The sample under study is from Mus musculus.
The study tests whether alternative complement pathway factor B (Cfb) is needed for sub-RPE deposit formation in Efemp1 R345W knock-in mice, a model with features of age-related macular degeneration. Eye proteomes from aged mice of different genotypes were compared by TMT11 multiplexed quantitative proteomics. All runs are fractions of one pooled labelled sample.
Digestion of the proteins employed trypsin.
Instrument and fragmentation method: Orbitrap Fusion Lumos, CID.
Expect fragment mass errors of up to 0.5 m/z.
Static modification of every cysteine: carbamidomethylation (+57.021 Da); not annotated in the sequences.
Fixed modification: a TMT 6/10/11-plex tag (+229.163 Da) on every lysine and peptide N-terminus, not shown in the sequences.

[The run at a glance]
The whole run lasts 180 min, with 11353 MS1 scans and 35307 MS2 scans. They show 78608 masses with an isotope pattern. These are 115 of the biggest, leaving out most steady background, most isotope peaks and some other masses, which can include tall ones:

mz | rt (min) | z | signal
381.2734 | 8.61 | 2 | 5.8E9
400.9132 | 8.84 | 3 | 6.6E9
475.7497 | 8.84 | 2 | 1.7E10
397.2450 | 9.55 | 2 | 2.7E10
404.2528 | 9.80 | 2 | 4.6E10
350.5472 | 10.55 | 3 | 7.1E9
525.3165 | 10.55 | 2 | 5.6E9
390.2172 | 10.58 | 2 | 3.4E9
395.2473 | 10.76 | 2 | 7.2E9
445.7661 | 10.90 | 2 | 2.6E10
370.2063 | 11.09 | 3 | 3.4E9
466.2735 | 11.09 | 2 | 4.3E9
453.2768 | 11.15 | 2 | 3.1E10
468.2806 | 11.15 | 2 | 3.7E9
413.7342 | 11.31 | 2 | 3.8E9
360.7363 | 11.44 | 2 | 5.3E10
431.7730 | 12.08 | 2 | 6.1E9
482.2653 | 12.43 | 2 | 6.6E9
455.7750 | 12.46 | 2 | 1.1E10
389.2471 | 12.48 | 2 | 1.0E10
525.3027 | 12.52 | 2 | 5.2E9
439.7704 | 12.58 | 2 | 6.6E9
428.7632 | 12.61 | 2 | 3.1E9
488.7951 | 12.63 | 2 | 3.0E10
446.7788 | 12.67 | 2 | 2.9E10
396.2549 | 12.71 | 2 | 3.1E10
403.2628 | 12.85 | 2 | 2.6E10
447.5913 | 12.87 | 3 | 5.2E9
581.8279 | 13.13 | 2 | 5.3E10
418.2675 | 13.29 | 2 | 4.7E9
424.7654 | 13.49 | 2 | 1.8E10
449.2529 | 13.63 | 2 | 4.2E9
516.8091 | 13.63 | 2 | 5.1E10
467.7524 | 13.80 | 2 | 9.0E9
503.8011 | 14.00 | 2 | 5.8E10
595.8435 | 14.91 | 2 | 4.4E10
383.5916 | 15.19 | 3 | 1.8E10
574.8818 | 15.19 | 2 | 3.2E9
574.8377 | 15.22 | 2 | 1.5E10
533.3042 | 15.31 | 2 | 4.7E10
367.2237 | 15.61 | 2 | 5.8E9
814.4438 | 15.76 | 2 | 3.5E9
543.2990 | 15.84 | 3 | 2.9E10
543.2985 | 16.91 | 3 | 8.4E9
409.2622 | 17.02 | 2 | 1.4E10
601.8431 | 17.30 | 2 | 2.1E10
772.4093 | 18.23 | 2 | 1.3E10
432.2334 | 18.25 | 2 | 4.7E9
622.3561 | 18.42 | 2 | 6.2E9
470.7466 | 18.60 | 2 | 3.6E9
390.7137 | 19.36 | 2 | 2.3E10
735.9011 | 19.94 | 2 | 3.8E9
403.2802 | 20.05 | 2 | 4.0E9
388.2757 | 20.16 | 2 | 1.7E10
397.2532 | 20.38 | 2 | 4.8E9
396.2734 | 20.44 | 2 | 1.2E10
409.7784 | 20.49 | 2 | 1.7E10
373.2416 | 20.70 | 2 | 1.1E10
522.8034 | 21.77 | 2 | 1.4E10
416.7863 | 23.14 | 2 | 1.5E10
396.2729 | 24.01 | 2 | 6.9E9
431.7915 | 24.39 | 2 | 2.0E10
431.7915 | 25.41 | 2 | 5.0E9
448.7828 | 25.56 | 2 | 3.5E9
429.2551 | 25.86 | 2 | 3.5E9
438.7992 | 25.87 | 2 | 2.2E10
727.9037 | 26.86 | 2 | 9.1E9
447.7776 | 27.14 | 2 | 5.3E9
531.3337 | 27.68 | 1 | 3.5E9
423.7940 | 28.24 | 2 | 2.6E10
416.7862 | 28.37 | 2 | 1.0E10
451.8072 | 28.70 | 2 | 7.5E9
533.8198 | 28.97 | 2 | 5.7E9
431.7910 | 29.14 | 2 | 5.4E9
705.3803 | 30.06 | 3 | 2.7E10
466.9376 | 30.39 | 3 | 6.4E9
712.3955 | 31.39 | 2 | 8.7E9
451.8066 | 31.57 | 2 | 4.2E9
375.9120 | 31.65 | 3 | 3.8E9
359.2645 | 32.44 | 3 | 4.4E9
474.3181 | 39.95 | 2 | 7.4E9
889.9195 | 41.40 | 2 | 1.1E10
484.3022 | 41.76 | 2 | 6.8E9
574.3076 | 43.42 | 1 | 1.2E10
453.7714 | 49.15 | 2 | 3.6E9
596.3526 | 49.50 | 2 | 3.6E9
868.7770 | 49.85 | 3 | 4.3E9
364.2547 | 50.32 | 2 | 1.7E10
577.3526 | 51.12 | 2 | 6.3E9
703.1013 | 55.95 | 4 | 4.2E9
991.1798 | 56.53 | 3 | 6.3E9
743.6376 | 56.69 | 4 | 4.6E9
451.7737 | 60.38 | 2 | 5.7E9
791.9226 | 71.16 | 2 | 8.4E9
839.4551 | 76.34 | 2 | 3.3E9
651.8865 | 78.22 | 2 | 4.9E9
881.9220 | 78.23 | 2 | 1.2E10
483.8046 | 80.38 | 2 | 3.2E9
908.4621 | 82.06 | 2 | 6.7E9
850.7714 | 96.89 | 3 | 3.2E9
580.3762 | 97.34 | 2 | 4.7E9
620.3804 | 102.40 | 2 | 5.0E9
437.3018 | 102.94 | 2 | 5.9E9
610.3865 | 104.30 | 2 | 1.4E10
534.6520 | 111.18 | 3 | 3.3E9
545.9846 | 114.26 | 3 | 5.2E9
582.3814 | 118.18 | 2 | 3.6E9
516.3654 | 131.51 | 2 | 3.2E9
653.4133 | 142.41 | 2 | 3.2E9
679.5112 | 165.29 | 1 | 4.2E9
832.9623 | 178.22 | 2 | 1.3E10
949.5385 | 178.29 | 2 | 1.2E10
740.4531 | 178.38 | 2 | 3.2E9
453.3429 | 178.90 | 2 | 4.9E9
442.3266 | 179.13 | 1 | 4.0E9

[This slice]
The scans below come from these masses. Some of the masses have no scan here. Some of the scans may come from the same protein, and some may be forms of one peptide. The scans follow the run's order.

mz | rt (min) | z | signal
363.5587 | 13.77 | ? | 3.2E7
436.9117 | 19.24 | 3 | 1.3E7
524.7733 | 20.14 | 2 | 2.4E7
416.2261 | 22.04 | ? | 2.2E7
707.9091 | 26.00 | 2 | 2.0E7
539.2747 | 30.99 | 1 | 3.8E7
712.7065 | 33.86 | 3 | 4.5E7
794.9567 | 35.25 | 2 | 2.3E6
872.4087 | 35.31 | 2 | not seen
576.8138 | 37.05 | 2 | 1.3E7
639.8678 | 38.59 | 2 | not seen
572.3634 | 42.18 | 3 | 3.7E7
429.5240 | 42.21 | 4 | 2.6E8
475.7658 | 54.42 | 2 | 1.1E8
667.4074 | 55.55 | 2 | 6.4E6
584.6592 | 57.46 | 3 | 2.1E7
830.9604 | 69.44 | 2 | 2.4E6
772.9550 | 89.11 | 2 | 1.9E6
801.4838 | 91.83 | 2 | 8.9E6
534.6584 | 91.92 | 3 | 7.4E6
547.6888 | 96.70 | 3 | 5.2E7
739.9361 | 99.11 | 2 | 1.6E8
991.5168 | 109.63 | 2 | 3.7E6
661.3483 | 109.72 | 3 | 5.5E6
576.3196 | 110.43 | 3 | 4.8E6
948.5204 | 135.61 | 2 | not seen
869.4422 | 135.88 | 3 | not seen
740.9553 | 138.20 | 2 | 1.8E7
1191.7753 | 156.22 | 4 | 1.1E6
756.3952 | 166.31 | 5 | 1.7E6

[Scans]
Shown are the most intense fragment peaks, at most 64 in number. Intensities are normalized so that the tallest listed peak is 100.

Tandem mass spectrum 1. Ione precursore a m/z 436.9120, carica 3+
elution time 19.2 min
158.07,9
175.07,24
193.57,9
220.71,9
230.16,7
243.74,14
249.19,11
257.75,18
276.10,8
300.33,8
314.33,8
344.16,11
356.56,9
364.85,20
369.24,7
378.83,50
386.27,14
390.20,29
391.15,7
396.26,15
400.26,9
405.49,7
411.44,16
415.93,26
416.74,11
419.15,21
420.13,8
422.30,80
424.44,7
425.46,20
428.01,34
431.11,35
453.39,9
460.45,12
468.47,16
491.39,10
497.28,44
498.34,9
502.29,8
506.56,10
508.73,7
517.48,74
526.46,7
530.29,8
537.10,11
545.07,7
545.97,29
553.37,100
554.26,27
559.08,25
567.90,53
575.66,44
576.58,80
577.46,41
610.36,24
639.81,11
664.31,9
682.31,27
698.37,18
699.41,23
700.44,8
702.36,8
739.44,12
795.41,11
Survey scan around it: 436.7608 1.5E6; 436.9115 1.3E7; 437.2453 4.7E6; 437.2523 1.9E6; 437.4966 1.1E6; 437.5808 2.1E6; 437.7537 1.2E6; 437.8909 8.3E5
Ranking:
- RQLEYNTR | secure
Protein: Plakophilin-1 (Pkp1, P97350)
Marked peaks: 553.37 y4 | 517.48 b6^2+ | 567.90 b7^2+ | 378.83 b4^2+ | 497.28 b2-17 | 431.11 parent-18^3+ | 390.20 y3 | 554.26 y4 M+1 | 682.31 y5 | 610.36 b3-17 | 175.07 y1 | 257.75 b2^2+ | 386.27 b1 | 460.45 b5^2+ | 795.41 y6 | 498.34 b2-17 M+1 | 158.07 y1-17 | 314.33 b3^2+ | 276.10 y2 | 391.15 y3 M+1

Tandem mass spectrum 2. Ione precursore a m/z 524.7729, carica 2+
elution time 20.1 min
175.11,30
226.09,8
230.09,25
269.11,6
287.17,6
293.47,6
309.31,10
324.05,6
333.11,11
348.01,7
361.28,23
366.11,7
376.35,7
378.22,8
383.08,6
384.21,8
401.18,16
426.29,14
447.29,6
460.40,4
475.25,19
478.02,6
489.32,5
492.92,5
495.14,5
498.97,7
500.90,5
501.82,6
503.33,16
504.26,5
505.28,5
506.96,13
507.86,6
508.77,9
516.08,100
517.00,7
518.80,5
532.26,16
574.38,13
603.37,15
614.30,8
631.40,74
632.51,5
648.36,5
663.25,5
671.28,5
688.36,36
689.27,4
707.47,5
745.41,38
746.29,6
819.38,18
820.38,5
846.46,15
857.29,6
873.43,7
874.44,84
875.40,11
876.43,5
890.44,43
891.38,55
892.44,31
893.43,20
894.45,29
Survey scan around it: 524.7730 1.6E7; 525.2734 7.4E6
Ranking:
- MNGVNER | secure
Protein: Spectrin alpha chain, erythrocytic 1 (Spta1, P08032)
Marked peaks: 516.08 parent-18^2+ | 874.44 b6 | 631.40 b4 | 745.41 b5 | 688.36 y6 | 175.11 y1 | 361.28 b1 | 475.25 b2 | 532.26 b3 | 401.18 y3-17 | 846.46 a6 | 603.37 a4 | 574.38 y5 | 875.40 b6 M+1 | 333.11 a1 | 614.30 b4-17 | 287.17 y2-17 | 447.29 a2 | 746.29 b5 M+1 | 671.28 y6-17 | 632.51 b4 M+1 | 689.27 y6 M+1

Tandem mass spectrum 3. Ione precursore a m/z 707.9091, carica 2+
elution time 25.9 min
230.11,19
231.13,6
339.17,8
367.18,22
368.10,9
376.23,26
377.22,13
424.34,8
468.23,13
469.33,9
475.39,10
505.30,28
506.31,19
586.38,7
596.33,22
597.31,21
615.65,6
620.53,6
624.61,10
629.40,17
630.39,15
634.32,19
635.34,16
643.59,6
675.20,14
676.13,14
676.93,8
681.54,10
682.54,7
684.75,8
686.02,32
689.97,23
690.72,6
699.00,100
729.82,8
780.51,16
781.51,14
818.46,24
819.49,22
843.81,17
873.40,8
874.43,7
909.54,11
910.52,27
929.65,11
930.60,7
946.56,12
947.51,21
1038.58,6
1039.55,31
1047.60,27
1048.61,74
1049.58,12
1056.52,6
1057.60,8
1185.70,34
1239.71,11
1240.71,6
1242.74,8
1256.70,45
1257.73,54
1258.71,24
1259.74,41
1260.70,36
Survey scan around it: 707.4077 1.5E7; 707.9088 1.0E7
Ranking:
- FRTFEEK | favoured
- HTQLAEEK isolated at M+1 | outside chance
The evidence is split between these peptides.
Protein: DBIRD complex subunit ZNF326 (Znf326, O88291), if the peptide is right
Marked peaks, assuming the first: 699.00 parent-18^2+ | 1039.55 b6 | 505.30 y2 or a2 | 910.52 b5 | 376.23 y1 | 634.32 y3 or b3 | 377.22 b1 | 1038.58 y6

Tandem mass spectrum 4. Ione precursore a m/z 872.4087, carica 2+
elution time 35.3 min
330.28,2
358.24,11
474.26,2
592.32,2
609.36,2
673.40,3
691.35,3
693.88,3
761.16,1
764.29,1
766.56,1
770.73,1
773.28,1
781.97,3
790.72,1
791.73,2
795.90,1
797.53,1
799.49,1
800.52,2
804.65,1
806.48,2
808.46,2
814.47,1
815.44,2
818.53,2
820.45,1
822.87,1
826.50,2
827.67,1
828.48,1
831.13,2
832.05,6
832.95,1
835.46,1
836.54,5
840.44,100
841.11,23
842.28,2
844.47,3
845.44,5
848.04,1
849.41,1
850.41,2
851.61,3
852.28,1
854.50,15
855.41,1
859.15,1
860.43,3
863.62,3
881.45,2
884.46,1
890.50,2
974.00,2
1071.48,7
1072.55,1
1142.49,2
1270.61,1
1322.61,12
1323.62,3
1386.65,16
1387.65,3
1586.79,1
Ranking:
- QPM[+15.9949]APNPCEANGGR | probable
Protein: Prolow-density lipoprotein receptor-related protein 1 (Lrp1, Q91ZX7)
Marked peaks: 1386.65 y13 | 358.24 b1 | 1071.48 y10 | 673.40 b4 | 860.43 y8 | 693.88 y13^2+ | 863.62 parent-18^2+ | 1387.65 y13 M+1 | 330.28 a1 | 474.26 y5 | 1142.49 y11 | 1270.61 b9 | 1072.55 y10 M+1

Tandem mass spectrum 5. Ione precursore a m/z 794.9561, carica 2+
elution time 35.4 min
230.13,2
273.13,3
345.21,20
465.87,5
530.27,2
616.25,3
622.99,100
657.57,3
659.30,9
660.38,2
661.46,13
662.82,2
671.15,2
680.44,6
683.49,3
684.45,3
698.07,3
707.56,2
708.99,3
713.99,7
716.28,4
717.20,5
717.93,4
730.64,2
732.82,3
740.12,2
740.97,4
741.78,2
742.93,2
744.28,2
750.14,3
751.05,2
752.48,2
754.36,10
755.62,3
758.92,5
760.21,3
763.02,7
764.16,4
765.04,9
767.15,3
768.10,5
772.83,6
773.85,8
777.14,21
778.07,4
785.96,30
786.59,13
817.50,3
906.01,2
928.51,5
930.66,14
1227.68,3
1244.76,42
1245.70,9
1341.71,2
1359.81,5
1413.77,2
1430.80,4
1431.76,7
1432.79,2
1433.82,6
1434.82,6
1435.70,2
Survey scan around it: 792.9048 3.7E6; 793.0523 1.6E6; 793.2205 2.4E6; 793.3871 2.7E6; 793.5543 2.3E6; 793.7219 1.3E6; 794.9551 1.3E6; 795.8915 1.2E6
Ranking:
- N[+0.9840]GQEIRPSTK | secure
Protein: Myosin-binding protein C, slow-type (Mybpc1, A0A571BEN1)
Marked peaks: 622.99 y9^2+ | 1244.76 y9 | 785.96 parent-18^2+ | 345.21 b1 | 930.66 y6 | 661.46 y4 | 754.36 b5-18 | 659.30 b4 | 1245.70 y9 M+1 | 928.51 b6 | 465.87 y6^2+ | 817.50 y5 | 1227.68 y9-17 | 660.38 b4 M+1 | 530.27 b3

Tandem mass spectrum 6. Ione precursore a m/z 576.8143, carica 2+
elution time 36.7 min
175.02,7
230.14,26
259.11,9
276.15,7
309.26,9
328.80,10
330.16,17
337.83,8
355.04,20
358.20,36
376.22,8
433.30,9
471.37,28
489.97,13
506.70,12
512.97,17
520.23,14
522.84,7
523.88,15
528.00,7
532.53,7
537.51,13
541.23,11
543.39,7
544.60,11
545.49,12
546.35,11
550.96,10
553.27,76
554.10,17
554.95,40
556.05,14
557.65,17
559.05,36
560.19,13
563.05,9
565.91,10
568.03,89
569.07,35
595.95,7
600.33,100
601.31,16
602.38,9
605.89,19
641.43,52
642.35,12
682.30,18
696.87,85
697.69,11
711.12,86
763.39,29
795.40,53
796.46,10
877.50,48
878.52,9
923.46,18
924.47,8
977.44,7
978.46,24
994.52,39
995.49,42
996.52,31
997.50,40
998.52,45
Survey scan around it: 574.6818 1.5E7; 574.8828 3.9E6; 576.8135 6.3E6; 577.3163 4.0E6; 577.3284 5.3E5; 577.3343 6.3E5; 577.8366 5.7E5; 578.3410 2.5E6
Relative to scan 1, the neutral mass is about 156.10 Da lighter. Shared peaks include that scan's y1, y2, y4, y5 and y6.
Ranking:
- QLEYNTR | secure
Protein: Plakophilin-1 (Pkp1, P97350)
Marked peaks: 600.33 b3 | 568.03 parent-18^2+ | 553.27 y4 | 795.40 y6 | 877.50 b5 | 358.20 b1 | 763.39 b4 | 471.37 b2 | 978.46 b6 | 682.30 y5 | 330.16 a1 | 554.10 y4 M+1 | 601.31 b3 M+1 | 796.46 y6 M+1 | 878.52 b5 M+1 | 259.11 y2-17 | 276.15 y2 | 175.02 y1

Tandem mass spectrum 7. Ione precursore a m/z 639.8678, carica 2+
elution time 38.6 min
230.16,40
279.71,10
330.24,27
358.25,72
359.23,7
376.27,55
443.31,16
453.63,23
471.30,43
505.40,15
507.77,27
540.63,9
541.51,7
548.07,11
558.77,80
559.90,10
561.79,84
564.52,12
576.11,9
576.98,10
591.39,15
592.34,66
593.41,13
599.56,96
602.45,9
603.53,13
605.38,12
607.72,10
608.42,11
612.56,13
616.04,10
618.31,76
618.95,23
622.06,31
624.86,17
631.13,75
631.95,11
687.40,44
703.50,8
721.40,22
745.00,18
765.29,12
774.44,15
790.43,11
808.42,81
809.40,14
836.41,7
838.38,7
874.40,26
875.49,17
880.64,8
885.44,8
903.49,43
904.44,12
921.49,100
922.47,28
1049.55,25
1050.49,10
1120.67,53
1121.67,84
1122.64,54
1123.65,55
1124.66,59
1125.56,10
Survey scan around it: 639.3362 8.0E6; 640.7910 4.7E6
Ranking:
- QLSESEK | secure
Protein: ATPase family, AAA domain containing 2B (Atad2b, E9Q166)
Marked peaks: 921.49 y6 | 808.42 y5 | 631.13 parent-18^2+ | 358.25 b1 | 592.34 y3 | 376.27 y1 | 687.40 b4 | 471.30 b2 | 903.49 b6 | 922.47 y6 M+1 | 330.24 a1 | 721.40 y4 | 443.31 a2 | 505.40 y2 | 774.44 b5 | 809.40 y5 M+1 | 593.41 y3 M+1 | 790.43 y5-18 | 885.44 b6-18

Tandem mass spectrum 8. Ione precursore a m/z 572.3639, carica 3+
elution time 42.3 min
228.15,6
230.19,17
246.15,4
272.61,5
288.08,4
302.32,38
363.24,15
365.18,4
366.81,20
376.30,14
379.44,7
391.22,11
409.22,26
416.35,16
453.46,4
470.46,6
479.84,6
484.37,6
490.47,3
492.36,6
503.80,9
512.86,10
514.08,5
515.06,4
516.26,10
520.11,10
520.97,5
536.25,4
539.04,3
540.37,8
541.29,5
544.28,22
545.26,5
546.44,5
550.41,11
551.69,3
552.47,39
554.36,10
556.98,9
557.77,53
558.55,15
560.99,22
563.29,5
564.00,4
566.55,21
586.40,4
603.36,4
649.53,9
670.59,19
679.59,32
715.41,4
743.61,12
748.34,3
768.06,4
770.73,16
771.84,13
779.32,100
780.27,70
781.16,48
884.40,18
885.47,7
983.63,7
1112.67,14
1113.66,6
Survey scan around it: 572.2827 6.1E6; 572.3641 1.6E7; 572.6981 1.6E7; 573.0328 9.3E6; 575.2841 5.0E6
Ranking:
- GKLPEEARK | secure
Protein: Glucose-6-phosphate isomerase (Gpi, P06745)
Marked peaks: 302.32 y3^2+ | 566.55 parent-18^3+ | 366.81 y4^2+ | 670.59 b8^2+ | 1112.67 b6 | 376.30 y1 | 556.98 b6^2+ | 983.63 b5 | 379.44 b3^2+ | 1113.66 b6 M+1 | 492.36 b5^2+ | 479.84 y6^2+ | 586.40 y3-17 | 536.25 y7^2+ | 603.36 y3

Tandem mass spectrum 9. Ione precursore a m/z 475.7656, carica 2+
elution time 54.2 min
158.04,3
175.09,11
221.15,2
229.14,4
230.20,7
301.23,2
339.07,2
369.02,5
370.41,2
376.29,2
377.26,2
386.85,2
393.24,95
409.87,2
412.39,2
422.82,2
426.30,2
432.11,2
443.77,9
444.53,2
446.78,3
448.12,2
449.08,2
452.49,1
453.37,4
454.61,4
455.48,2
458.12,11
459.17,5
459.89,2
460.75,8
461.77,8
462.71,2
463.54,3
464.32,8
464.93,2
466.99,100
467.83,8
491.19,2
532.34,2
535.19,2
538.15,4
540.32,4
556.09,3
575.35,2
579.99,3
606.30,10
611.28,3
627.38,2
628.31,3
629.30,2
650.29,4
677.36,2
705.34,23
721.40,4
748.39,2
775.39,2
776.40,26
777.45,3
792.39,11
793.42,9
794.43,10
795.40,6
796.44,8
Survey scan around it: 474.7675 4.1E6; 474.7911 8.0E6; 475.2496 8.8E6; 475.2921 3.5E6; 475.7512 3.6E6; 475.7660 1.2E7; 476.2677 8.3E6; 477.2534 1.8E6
Ranking: no reliable match

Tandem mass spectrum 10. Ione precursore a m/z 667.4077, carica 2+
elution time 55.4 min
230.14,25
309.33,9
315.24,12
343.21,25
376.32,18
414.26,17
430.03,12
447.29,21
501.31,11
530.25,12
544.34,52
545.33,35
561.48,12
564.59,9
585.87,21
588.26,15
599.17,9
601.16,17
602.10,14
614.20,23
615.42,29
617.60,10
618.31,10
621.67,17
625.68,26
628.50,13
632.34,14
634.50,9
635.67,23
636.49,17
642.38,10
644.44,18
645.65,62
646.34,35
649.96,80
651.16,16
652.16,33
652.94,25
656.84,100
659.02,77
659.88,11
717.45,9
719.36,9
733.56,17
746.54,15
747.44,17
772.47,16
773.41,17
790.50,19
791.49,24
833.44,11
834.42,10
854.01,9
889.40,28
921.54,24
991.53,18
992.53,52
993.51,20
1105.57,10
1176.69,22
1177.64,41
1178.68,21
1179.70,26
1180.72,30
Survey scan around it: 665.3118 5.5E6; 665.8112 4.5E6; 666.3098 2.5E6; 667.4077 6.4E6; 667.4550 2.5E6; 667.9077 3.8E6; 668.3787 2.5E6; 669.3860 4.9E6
Ranking:
- IASSTTPAK | secure
Protein: E3 ubiquitin-protein ligase RBBP6 (Rbbp6, P97868)
Marked peaks: 645.65 y4 | 544.34 y3 | 343.21 b1 | 447.29 y2 | 790.50 b6 | 991.53 y8 | 376.32 y1 | 414.26 b2 | 772.47 b6-18 | 588.26 b4 | 746.54 y5 | 315.24 a1 | 833.44 y6 | 501.31 b3

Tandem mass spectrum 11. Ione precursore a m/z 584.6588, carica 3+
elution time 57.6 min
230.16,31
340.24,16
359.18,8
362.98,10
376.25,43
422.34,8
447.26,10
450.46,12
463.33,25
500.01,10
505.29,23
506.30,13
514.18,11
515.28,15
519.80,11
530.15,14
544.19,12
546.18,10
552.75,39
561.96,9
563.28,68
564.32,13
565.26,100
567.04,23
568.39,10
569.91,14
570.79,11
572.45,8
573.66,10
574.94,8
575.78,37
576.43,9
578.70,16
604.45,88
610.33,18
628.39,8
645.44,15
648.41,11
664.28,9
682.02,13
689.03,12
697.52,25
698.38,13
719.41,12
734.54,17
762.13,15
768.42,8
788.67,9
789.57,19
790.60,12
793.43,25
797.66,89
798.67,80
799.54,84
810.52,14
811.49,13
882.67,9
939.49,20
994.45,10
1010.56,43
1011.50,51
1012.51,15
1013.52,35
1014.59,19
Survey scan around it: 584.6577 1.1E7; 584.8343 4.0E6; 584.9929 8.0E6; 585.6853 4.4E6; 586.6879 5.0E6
Ranking:
- CVRPAGNASFSK | secure
Protein: Histone deacetylase complex subunit SAP30L (Sap30l, Q5SQF8)
Marked peaks: 1010.56 y8 | 376.25 y1 | 463.33 y2 | 697.52 y4 | 939.49 y7 | 610.33 y3 | 578.70 parent-18^3+ | 645.44 b3 or b10^2+ | 698.38 y4 M+1 | 682.02 y11^2+ | 689.03 b11^2+ | 628.39 b3-17 | 768.42 y5

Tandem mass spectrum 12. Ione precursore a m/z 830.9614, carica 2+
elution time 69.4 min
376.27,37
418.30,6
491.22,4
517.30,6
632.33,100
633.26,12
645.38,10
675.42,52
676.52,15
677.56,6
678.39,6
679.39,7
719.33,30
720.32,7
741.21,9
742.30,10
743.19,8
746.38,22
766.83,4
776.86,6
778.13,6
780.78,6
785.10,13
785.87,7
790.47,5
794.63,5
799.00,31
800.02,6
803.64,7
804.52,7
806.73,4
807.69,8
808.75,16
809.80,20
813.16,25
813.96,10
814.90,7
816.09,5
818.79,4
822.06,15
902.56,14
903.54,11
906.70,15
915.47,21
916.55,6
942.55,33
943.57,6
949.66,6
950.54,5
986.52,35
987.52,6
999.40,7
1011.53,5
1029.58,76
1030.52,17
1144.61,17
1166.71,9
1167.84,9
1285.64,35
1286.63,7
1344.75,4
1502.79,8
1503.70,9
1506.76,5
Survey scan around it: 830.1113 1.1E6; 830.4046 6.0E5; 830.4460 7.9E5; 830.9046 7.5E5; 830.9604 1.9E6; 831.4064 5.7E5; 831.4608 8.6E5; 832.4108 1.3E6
Ranking:
- STVDSPVAPSDK | secure
Protein: Presequence protease, mitochondrial (Pitrm1, Q8K411)
Marked peaks: 632.33 b4 | 1029.58 y8 | 675.42 y4 | 376.27 y1 | 1285.64 b11 | 986.52 b8 | 942.55 y7 | 719.33 b5 | 746.38 y5 | 915.47 b7 | 1030.52 y8 M+1 | 1144.61 y9 | 676.52 y4 M+1 | 822.06 parent-18^2+ | 633.26 b4 M+1 | 1286.63 b11 M+1 | 720.32 b5 M+1 | 517.30 b3 | 987.52 b8 M+1 | 418.30 b2 | 916.55 b7 M+1 | 943.57 y7 M+1 | 1011.53 y8-18 | 491.22 y2 | 1344.75 y11

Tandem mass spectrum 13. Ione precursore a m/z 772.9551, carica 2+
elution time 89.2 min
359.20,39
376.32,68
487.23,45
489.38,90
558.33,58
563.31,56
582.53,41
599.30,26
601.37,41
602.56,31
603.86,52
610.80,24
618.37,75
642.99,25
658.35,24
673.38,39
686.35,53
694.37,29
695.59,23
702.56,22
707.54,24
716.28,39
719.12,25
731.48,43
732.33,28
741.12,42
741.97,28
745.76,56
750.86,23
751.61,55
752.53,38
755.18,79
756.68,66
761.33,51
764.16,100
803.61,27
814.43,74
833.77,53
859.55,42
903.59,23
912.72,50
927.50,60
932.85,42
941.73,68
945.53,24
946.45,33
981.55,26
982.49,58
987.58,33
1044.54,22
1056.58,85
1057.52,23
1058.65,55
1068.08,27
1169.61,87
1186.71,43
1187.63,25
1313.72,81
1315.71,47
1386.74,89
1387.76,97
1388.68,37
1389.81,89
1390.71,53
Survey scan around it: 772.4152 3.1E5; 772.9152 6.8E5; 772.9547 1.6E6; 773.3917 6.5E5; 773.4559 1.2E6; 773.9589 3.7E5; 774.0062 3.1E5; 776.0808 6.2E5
Ranking:
- EQAQQIELK | secure
Protein: Presequence protease, mitochondrial (Pitrm1, Q8K411)
Marked peaks: 764.16 parent-18^2+ | 489.38 y2 | 1169.61 b8 | 1056.58 b7 | 618.37 y3 | 814.43 b5 | 376.32 y1 | 927.50 b6 | 558.33 b3 | 1058.65 y7 | 686.35 b4 | 487.23 b2 | 731.48 y4 | 1186.71 y8 | 859.55 y5 | 359.20 b1 | 987.58 y6 | 1187.63 y8 M+1 | 658.35 a4 | 1057.52 b7 M+1

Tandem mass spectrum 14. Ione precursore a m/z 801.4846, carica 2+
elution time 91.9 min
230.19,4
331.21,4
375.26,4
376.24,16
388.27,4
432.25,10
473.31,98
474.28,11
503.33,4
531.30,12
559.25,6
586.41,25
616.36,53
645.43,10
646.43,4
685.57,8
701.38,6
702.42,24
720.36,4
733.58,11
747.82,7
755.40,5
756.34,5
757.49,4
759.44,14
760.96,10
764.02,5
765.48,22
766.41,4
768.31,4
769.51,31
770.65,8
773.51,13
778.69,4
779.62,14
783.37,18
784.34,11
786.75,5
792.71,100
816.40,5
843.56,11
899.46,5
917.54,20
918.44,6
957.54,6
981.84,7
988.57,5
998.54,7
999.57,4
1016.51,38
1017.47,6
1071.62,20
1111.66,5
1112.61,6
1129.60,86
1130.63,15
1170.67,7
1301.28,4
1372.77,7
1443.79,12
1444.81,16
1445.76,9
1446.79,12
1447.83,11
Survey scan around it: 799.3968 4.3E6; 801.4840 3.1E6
Ranking:
- TTVNNGTVLPK | secure
Protein: Echinoderm microtubule-associated protein-like 1 (Eml1, Q05BC3)
Marked peaks: 792.71 parent-18^2+ | 473.31 y2 | 1129.60 b9 | 1016.51 b8 | 769.51 y5-17 | 586.41 y3 | 917.54 b7 | 1071.62 y8 | 376.24 y1 | 1130.63 b9 M+1 | 759.44 b5 | 531.30 b3 | 843.56 y6 | 474.28 y2 M+1 | 645.43 b4 | 432.25 b2 | 770.65 y5-17 M+1 | 685.57 y4 | 998.54 b8-18 | 1170.67 y9 | 918.44 b7 M+1 | 957.54 y7 | 1017.47 b8 M+1 | 1112.61 b9-17 | 899.46 b7-18 | 1111.66 b9-18 | 988.57 a8 | 816.40 b6 | 331.21 b1 | 503.33 a3 | 646.43 b4 M+1

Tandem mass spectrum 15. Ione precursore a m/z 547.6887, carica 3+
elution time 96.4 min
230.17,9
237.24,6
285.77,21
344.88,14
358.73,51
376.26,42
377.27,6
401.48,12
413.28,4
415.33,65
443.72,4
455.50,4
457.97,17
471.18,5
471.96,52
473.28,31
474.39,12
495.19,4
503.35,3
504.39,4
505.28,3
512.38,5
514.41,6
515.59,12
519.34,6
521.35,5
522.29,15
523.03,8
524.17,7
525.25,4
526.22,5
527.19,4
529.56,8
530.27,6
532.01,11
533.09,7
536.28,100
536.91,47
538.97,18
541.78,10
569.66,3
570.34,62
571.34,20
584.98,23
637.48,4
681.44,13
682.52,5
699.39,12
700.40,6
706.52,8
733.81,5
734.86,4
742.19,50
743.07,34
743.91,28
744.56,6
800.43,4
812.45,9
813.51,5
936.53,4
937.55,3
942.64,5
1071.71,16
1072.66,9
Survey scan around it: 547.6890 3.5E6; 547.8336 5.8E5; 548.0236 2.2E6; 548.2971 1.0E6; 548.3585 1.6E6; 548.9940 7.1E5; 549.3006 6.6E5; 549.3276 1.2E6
Ranking:
- KEIIEPPK | secure
Protein: Myosin-binding protein C, slow-type (Mybpc1, A0A571BEN1)
Marked peaks: 536.28 b5^2+ | 415.33 b3^2+ | 570.34 y3 | 471.96 b4^2+ | 358.73 b2^2+ | 376.26 y1 | 473.28 y2 | 584.98 b6^2+ | 285.77 y3^2+ | 571.34 y3 M+1 | 1071.71 b5 | 474.39 y2 M+1 | 699.39 y4 | 541.78 parent-18^3+ | 812.45 y5 | 1072.66 b5 M+1 | 700.40 y4 M+1 | 237.24 y2^2+ | 377.27 y1 M+1 | 942.64 b4 | 813.51 y5 M+1

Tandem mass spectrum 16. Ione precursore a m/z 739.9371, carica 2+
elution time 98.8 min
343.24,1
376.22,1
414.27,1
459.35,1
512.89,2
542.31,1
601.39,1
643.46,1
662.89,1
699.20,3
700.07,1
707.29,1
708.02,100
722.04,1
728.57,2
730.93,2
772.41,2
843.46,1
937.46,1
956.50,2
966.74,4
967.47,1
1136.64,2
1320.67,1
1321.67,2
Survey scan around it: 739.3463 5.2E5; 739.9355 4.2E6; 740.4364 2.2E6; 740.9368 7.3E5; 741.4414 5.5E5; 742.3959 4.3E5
Ranking:
- LAQTEALM[+15.9949]K | probable
Protein: Glucose-6-phosphate isomerase (Gpi, P06745)
Marked peaks: 730.93 parent-18^2+ | 772.41 b5 | 956.50 b7 | 376.22 y1 | 542.31 b3 | 414.27 b2 | 843.46 b6 | 343.24 b1

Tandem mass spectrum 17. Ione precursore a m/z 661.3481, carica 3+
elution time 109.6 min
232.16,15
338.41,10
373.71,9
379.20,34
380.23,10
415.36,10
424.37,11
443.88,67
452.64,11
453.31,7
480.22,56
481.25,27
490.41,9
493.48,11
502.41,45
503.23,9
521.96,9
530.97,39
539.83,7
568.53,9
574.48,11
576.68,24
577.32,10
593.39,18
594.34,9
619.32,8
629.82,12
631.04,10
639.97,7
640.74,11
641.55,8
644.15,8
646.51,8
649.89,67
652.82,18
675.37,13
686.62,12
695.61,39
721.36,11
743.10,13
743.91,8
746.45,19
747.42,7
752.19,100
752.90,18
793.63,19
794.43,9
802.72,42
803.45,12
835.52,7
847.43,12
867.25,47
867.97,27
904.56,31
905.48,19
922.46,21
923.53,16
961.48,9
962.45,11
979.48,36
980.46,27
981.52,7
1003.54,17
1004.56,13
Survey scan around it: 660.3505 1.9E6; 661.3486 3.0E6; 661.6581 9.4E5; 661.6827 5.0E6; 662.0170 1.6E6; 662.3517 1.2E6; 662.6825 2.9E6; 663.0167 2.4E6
Ranking:
- M[+15.9949]AQVATGVGSNQITFGR | secure
Protein: Epsin-2 (Epn2, Q8CHU3)
Marked peaks: 752.19 b13^2+ | 480.22 y4 | 502.41 b8^2+ | 802.72 b14^2+ | 695.61 b12^2+ | 530.97 b9^2+ | 979.48 y9 | 379.20 y3 | 904.56 b16^2+ or b7 | 980.46 y9 M+1 | 922.46 y8 | 746.45 b5 | 593.39 y5 | 1003.54 b8 | 923.53 y8 M+1 | 232.16 y2 | 675.37 b4 | 743.10 b13-18^2+ | 1004.56 b8 M+1 | 803.45 y16^2+ | 847.43 b6 | 721.36 y6 | 574.48 b10^2+ | 962.45 y9-17 | 493.48 b8-18^2+ | 380.23 y3 M+1 | 490.41 y9^2+ | 568.53 y11^2+ | 594.34 y5 M+1 | 521.96 b9-18^2+ | 961.48 y9-18 | 619.32 y12^2+ | 539.83 y10^2+ | 747.42 b5 M+1 | 835.52 y7

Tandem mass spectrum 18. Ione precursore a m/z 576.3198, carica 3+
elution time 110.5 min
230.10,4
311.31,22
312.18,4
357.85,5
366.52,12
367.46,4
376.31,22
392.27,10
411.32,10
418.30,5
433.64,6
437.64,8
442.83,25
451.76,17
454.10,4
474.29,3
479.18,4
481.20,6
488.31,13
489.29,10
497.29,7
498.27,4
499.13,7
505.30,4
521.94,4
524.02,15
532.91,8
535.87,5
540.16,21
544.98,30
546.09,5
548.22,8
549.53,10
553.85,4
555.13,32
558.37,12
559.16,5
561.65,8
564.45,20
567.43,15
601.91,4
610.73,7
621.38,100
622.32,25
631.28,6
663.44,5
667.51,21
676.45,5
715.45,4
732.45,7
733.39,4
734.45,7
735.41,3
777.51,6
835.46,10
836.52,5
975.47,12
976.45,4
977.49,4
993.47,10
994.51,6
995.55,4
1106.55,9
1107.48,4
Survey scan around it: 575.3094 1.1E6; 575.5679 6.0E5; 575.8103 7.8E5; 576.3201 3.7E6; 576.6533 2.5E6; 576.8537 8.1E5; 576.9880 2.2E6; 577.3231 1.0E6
Ranking:
- SLGSGTCTLPLVHR | secure
Protein: Latent-transforming growth factor beta-binding protein 2 (Ltbp2, O08999)
Marked peaks: 621.38 y5 | 544.98 b9-18^2+ | 622.32 y5 M+1 | 311.31 y5^2+ | 488.31 b8-18^2+ | 975.47 b8-18 | 366.52 y9^3+ | 993.47 b8 | 835.46 y7 | 411.32 y3 | 1106.55 b9 | 437.64 b7-18^2+ | 734.45 y6 | 497.29 b8^2+ | 732.45 b6 | 631.28 b5 | 994.51 b8 M+1 | 418.30 y7^2+ | 836.52 y7 M+1 | 977.49 y8-18 | 1107.48 b9 M+1 | 976.45 b8-18 M+1 | 553.85 b9^2+ | 733.39 b6 M+1 | 735.41 y6 M+1

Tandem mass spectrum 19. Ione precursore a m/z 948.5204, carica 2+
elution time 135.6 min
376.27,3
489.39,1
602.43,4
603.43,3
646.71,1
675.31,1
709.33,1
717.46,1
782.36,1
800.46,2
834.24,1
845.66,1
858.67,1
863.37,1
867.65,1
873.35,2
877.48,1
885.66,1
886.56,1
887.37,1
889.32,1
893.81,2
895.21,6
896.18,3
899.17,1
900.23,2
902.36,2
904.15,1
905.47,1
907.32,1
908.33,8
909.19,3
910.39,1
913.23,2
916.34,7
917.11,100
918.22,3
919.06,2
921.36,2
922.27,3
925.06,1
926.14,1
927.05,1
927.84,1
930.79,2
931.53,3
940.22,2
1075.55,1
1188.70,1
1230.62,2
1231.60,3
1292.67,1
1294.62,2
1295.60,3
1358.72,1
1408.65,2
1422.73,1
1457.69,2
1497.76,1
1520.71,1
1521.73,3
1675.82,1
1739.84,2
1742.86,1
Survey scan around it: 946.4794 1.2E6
Ranking:
- NMSM[+15.9949]LQTQDIIK | uncertain
- NM[+15.9949]SMLQTQDIIK | outside chance
Localization is not certain.
Protein: Delta(3,5)-Delta(2,4)-dienoyl-CoA isomerase, mitochondrial (Ech1, O35459), if the peptide is right
Marked peaks, assuming the first: 602.43 y3 | 376.27 y1 | 1294.62 b9

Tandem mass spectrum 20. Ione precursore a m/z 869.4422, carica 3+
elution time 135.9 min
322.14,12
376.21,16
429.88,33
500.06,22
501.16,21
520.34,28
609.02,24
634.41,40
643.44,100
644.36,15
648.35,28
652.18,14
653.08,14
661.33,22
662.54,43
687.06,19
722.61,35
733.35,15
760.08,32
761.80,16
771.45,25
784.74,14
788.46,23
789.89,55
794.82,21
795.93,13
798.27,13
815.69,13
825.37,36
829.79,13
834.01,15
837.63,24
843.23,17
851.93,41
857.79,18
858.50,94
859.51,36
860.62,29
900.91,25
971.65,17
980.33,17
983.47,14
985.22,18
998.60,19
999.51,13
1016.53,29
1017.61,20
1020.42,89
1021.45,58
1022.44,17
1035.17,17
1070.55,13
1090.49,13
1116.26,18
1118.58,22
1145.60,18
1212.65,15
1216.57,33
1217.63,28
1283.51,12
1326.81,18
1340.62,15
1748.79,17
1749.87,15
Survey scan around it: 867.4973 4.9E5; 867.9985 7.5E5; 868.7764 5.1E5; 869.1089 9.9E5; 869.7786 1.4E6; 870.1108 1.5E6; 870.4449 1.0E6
Ranking:
- AAECPDFPVSSAEGTPIQGSK | secure
Protein: Dystonin (Dst, S4R1P5)
Marked peaks: 643.44 b10-18^2+ or y11-18^2+ | 858.50 y6 | 1020.42 b7 | 1021.45 b7 M+1 | 859.51 y6 M+1 | 722.61 b12-18^2+ | 429.88 y6^2+ | 1216.57 b9 or y10 | 1016.53 y8 | 648.35 y4 | 520.34 y3 | 609.02 y10^2+ | 661.33 b4 | 1017.61 y8 M+1 | 687.06 y12-18^2+ or b11-18^2+ | 998.60 y8-18 | 1145.60 y9 | 1116.26 b20^2+ | 980.33 b17^2+ | 1035.17 b18-18^2+ | 1748.79 b15 | 376.21 y1 | 1749.87 b15 M+1 | 652.18 y11^2+ or b10^2+

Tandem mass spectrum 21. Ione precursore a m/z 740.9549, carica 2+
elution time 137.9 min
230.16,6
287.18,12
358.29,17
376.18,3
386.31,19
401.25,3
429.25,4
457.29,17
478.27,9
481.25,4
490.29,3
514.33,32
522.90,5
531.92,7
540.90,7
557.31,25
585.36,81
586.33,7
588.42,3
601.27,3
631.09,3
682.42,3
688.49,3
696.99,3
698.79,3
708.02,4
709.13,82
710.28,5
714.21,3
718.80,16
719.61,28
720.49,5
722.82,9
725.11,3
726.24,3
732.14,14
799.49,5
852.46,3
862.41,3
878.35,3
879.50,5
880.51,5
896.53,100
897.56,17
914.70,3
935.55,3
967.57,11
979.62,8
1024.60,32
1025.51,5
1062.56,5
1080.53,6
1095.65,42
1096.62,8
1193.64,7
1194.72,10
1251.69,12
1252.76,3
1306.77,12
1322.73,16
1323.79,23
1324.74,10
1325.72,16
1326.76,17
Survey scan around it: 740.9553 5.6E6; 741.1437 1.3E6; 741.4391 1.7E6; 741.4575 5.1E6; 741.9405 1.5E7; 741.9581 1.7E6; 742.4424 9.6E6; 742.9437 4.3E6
Ranking:
- GVAGAPPTVTLLR | secure
Protein: Prolow-density lipoprotein receptor-related protein 1 (Lrp1, Q91ZX7)
Marked peaks: 896.53 y8 | 585.36 b5 | 1095.65 y11 | 514.33 b4 | 1024.60 y10 | 557.31 a5 | 386.31 b2 | 457.29 b3 | 897.56 y8 M+1 | 358.29 a2 | 732.14 parent-18^2+ | 287.18 b1 | 1306.77 b12 | 967.57 y9 | 1194.72 y12 | 979.62 b9 | 1096.62 y11 M+1 | 1193.64 b11 | 586.33 b5 M+1 | 1080.53 b10 | 879.50 y8-17 | 880.51 b8 | 1025.51 y10 M+1 | 799.49 y7 | 1062.56 b10-18 | 429.25 a3 | 682.42 b6 | 601.27 y5 | 862.41 b8-18 | 852.46 a8 | 401.25 y3

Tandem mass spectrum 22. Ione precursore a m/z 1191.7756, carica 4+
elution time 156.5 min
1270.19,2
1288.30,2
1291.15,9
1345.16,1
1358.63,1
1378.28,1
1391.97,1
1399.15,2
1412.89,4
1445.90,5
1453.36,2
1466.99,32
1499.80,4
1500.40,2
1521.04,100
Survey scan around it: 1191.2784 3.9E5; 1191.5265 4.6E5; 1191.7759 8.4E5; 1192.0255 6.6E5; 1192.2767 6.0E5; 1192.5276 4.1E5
Ranking: unassigned

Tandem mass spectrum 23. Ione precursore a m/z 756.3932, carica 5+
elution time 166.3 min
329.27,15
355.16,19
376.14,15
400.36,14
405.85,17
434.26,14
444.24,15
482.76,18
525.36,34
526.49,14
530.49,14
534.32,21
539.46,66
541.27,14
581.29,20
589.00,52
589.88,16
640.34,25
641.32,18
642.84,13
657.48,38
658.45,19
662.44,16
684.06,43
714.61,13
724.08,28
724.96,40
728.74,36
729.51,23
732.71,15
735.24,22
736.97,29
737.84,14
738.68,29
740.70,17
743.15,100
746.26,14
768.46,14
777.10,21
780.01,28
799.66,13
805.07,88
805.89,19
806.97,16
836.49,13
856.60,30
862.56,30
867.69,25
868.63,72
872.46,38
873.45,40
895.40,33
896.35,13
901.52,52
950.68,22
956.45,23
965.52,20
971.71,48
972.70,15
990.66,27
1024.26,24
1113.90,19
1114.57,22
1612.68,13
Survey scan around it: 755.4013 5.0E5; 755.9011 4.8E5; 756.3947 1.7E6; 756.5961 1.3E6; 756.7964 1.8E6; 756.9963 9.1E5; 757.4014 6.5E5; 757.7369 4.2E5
Ranking:
- VDHQTGPIVW[+3.9949]GEPGTNGQHAFYQLIHQGTK | probable
Protein: Glucose-6-phosphate isomerase (Gpi, P06745)
Marked peaks: 805.07 y20^3+ | 539.46 b8^2+ | 589.00 b9^2+ | 901.52 y22^3+ | 684.06 b10^2+ | 1024.26 y26^3+ | 956.45 b24^3+ | 777.10 b12^2+ | 534.32 y3 | 581.29 b3 | 1113.90 y18^2+ or b19-18^2+ | 355.16 b4^2+ | 482.76 b7^2+ | 405.85 b5^2+ | 662.44 y4 | 376.14 y1 | 444.24 b2 | 732.71 y10^2+ | 329.27 b1 | 400.36 y5^2+ | 434.26 b6^2+ | 836.49 y12^2+ | 799.66 y5

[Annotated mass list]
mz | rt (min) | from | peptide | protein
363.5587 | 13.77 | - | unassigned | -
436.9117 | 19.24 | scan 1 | RQLEYNTR | Pkp1
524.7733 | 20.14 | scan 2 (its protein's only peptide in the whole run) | MNGVNER | Spta1 (rests on one peptide)
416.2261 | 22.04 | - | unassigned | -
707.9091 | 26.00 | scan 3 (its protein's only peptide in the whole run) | FRTFEEK (uncertain) | Znf326, if the peptide is right (rests on one peptide)
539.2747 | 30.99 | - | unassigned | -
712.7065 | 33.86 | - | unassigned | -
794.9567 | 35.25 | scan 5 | N[+0.9840]GQEIRPSTK | Mybpc1
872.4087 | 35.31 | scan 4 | QPM[+15.9949]APNPCEANGGR | Lrp1
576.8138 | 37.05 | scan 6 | QLEYNTR | Pkp1
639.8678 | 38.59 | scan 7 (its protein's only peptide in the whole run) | QLSESEK | Atad2b (rests on one peptide)
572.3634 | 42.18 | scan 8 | GKLPEEARK | Gpi
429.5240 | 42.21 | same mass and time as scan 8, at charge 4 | GKLPEEARK | Gpi
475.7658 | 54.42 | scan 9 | unassigned | -
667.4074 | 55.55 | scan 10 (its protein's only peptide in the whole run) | IASSTTPAK | Rbbp6 (rests on one peptide)
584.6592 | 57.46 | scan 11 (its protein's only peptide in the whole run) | CVRPAGNASFSK | Sap30l (rests on one peptide)
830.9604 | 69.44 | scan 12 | STVDSPVAPSDK | Pitrm1
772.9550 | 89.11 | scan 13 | EQAQQIELK | Pitrm1
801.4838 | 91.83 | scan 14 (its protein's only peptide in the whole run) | TTVNNGTVLPK | Eml1 (rests on one peptide)
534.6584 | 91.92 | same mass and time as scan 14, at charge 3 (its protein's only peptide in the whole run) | TTVNNGTVLPK | Eml1 (rests on one peptide)
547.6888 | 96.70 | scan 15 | KEIIEPPK | Mybpc1
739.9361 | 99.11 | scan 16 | LAQTEALM[+15.9949]K | Gpi
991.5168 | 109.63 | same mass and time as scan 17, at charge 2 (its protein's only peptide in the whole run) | M[+15.9949]AQVATGVGSNQITFGR | Epn2 (rests on one peptide)
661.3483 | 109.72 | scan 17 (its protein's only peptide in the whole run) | M[+15.9949]AQVATGVGSNQITFGR | Epn2 (rests on one peptide)
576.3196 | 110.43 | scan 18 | SLGSGTCTLPLVHR | Ltbp2
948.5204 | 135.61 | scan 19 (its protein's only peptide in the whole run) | NMSM[+15.9949]LQTQDIIK (only a guess) | Ech1, if the peptide is right (rests on one peptide)
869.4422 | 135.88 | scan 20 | AAECPDFPVSSAEGTPIQGSK | Dst
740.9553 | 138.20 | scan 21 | GVAGAPPTVTLLR | Lrp1
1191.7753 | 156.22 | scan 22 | unassigned | -
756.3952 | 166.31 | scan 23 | VDHQTGPIVW[+3.9949]GEPGTNGQHAFYQLIHQGTK | Gpi

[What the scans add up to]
- Scans 1 and 6: 2 peptides of Plakophilin-1 (Pkp1, P97350). These scans cover residues 475-482 of its 728 residues.
- Scans 4 and 21: 2 peptides of Prolow-density lipoprotein receptor-related protein 1 (Lrp1, Q91ZX7). These scans cover residues 772-784 and 1534-1547 of its 4545 residues.
- Scans 5 and 15: 2 peptides of Myosin-binding protein C, slow-type (Mybpc1, A0A571BEN1). These scans cover residues 275-284 and 800-807 of its 1139 residues.
- Scans 8, 16 and 23: 3 peptides of Glucose-6-phosphate isomerase (Gpi, P06745). These scans cover residues 371-400 and 430-447 of its 558 residues.
- Scans 12 and 13: 2 peptides of Presequence protease, mitochondrial (Pitrm1, Q8K411). These scans cover residues 634-642 and 960-971 of its 1036 residues.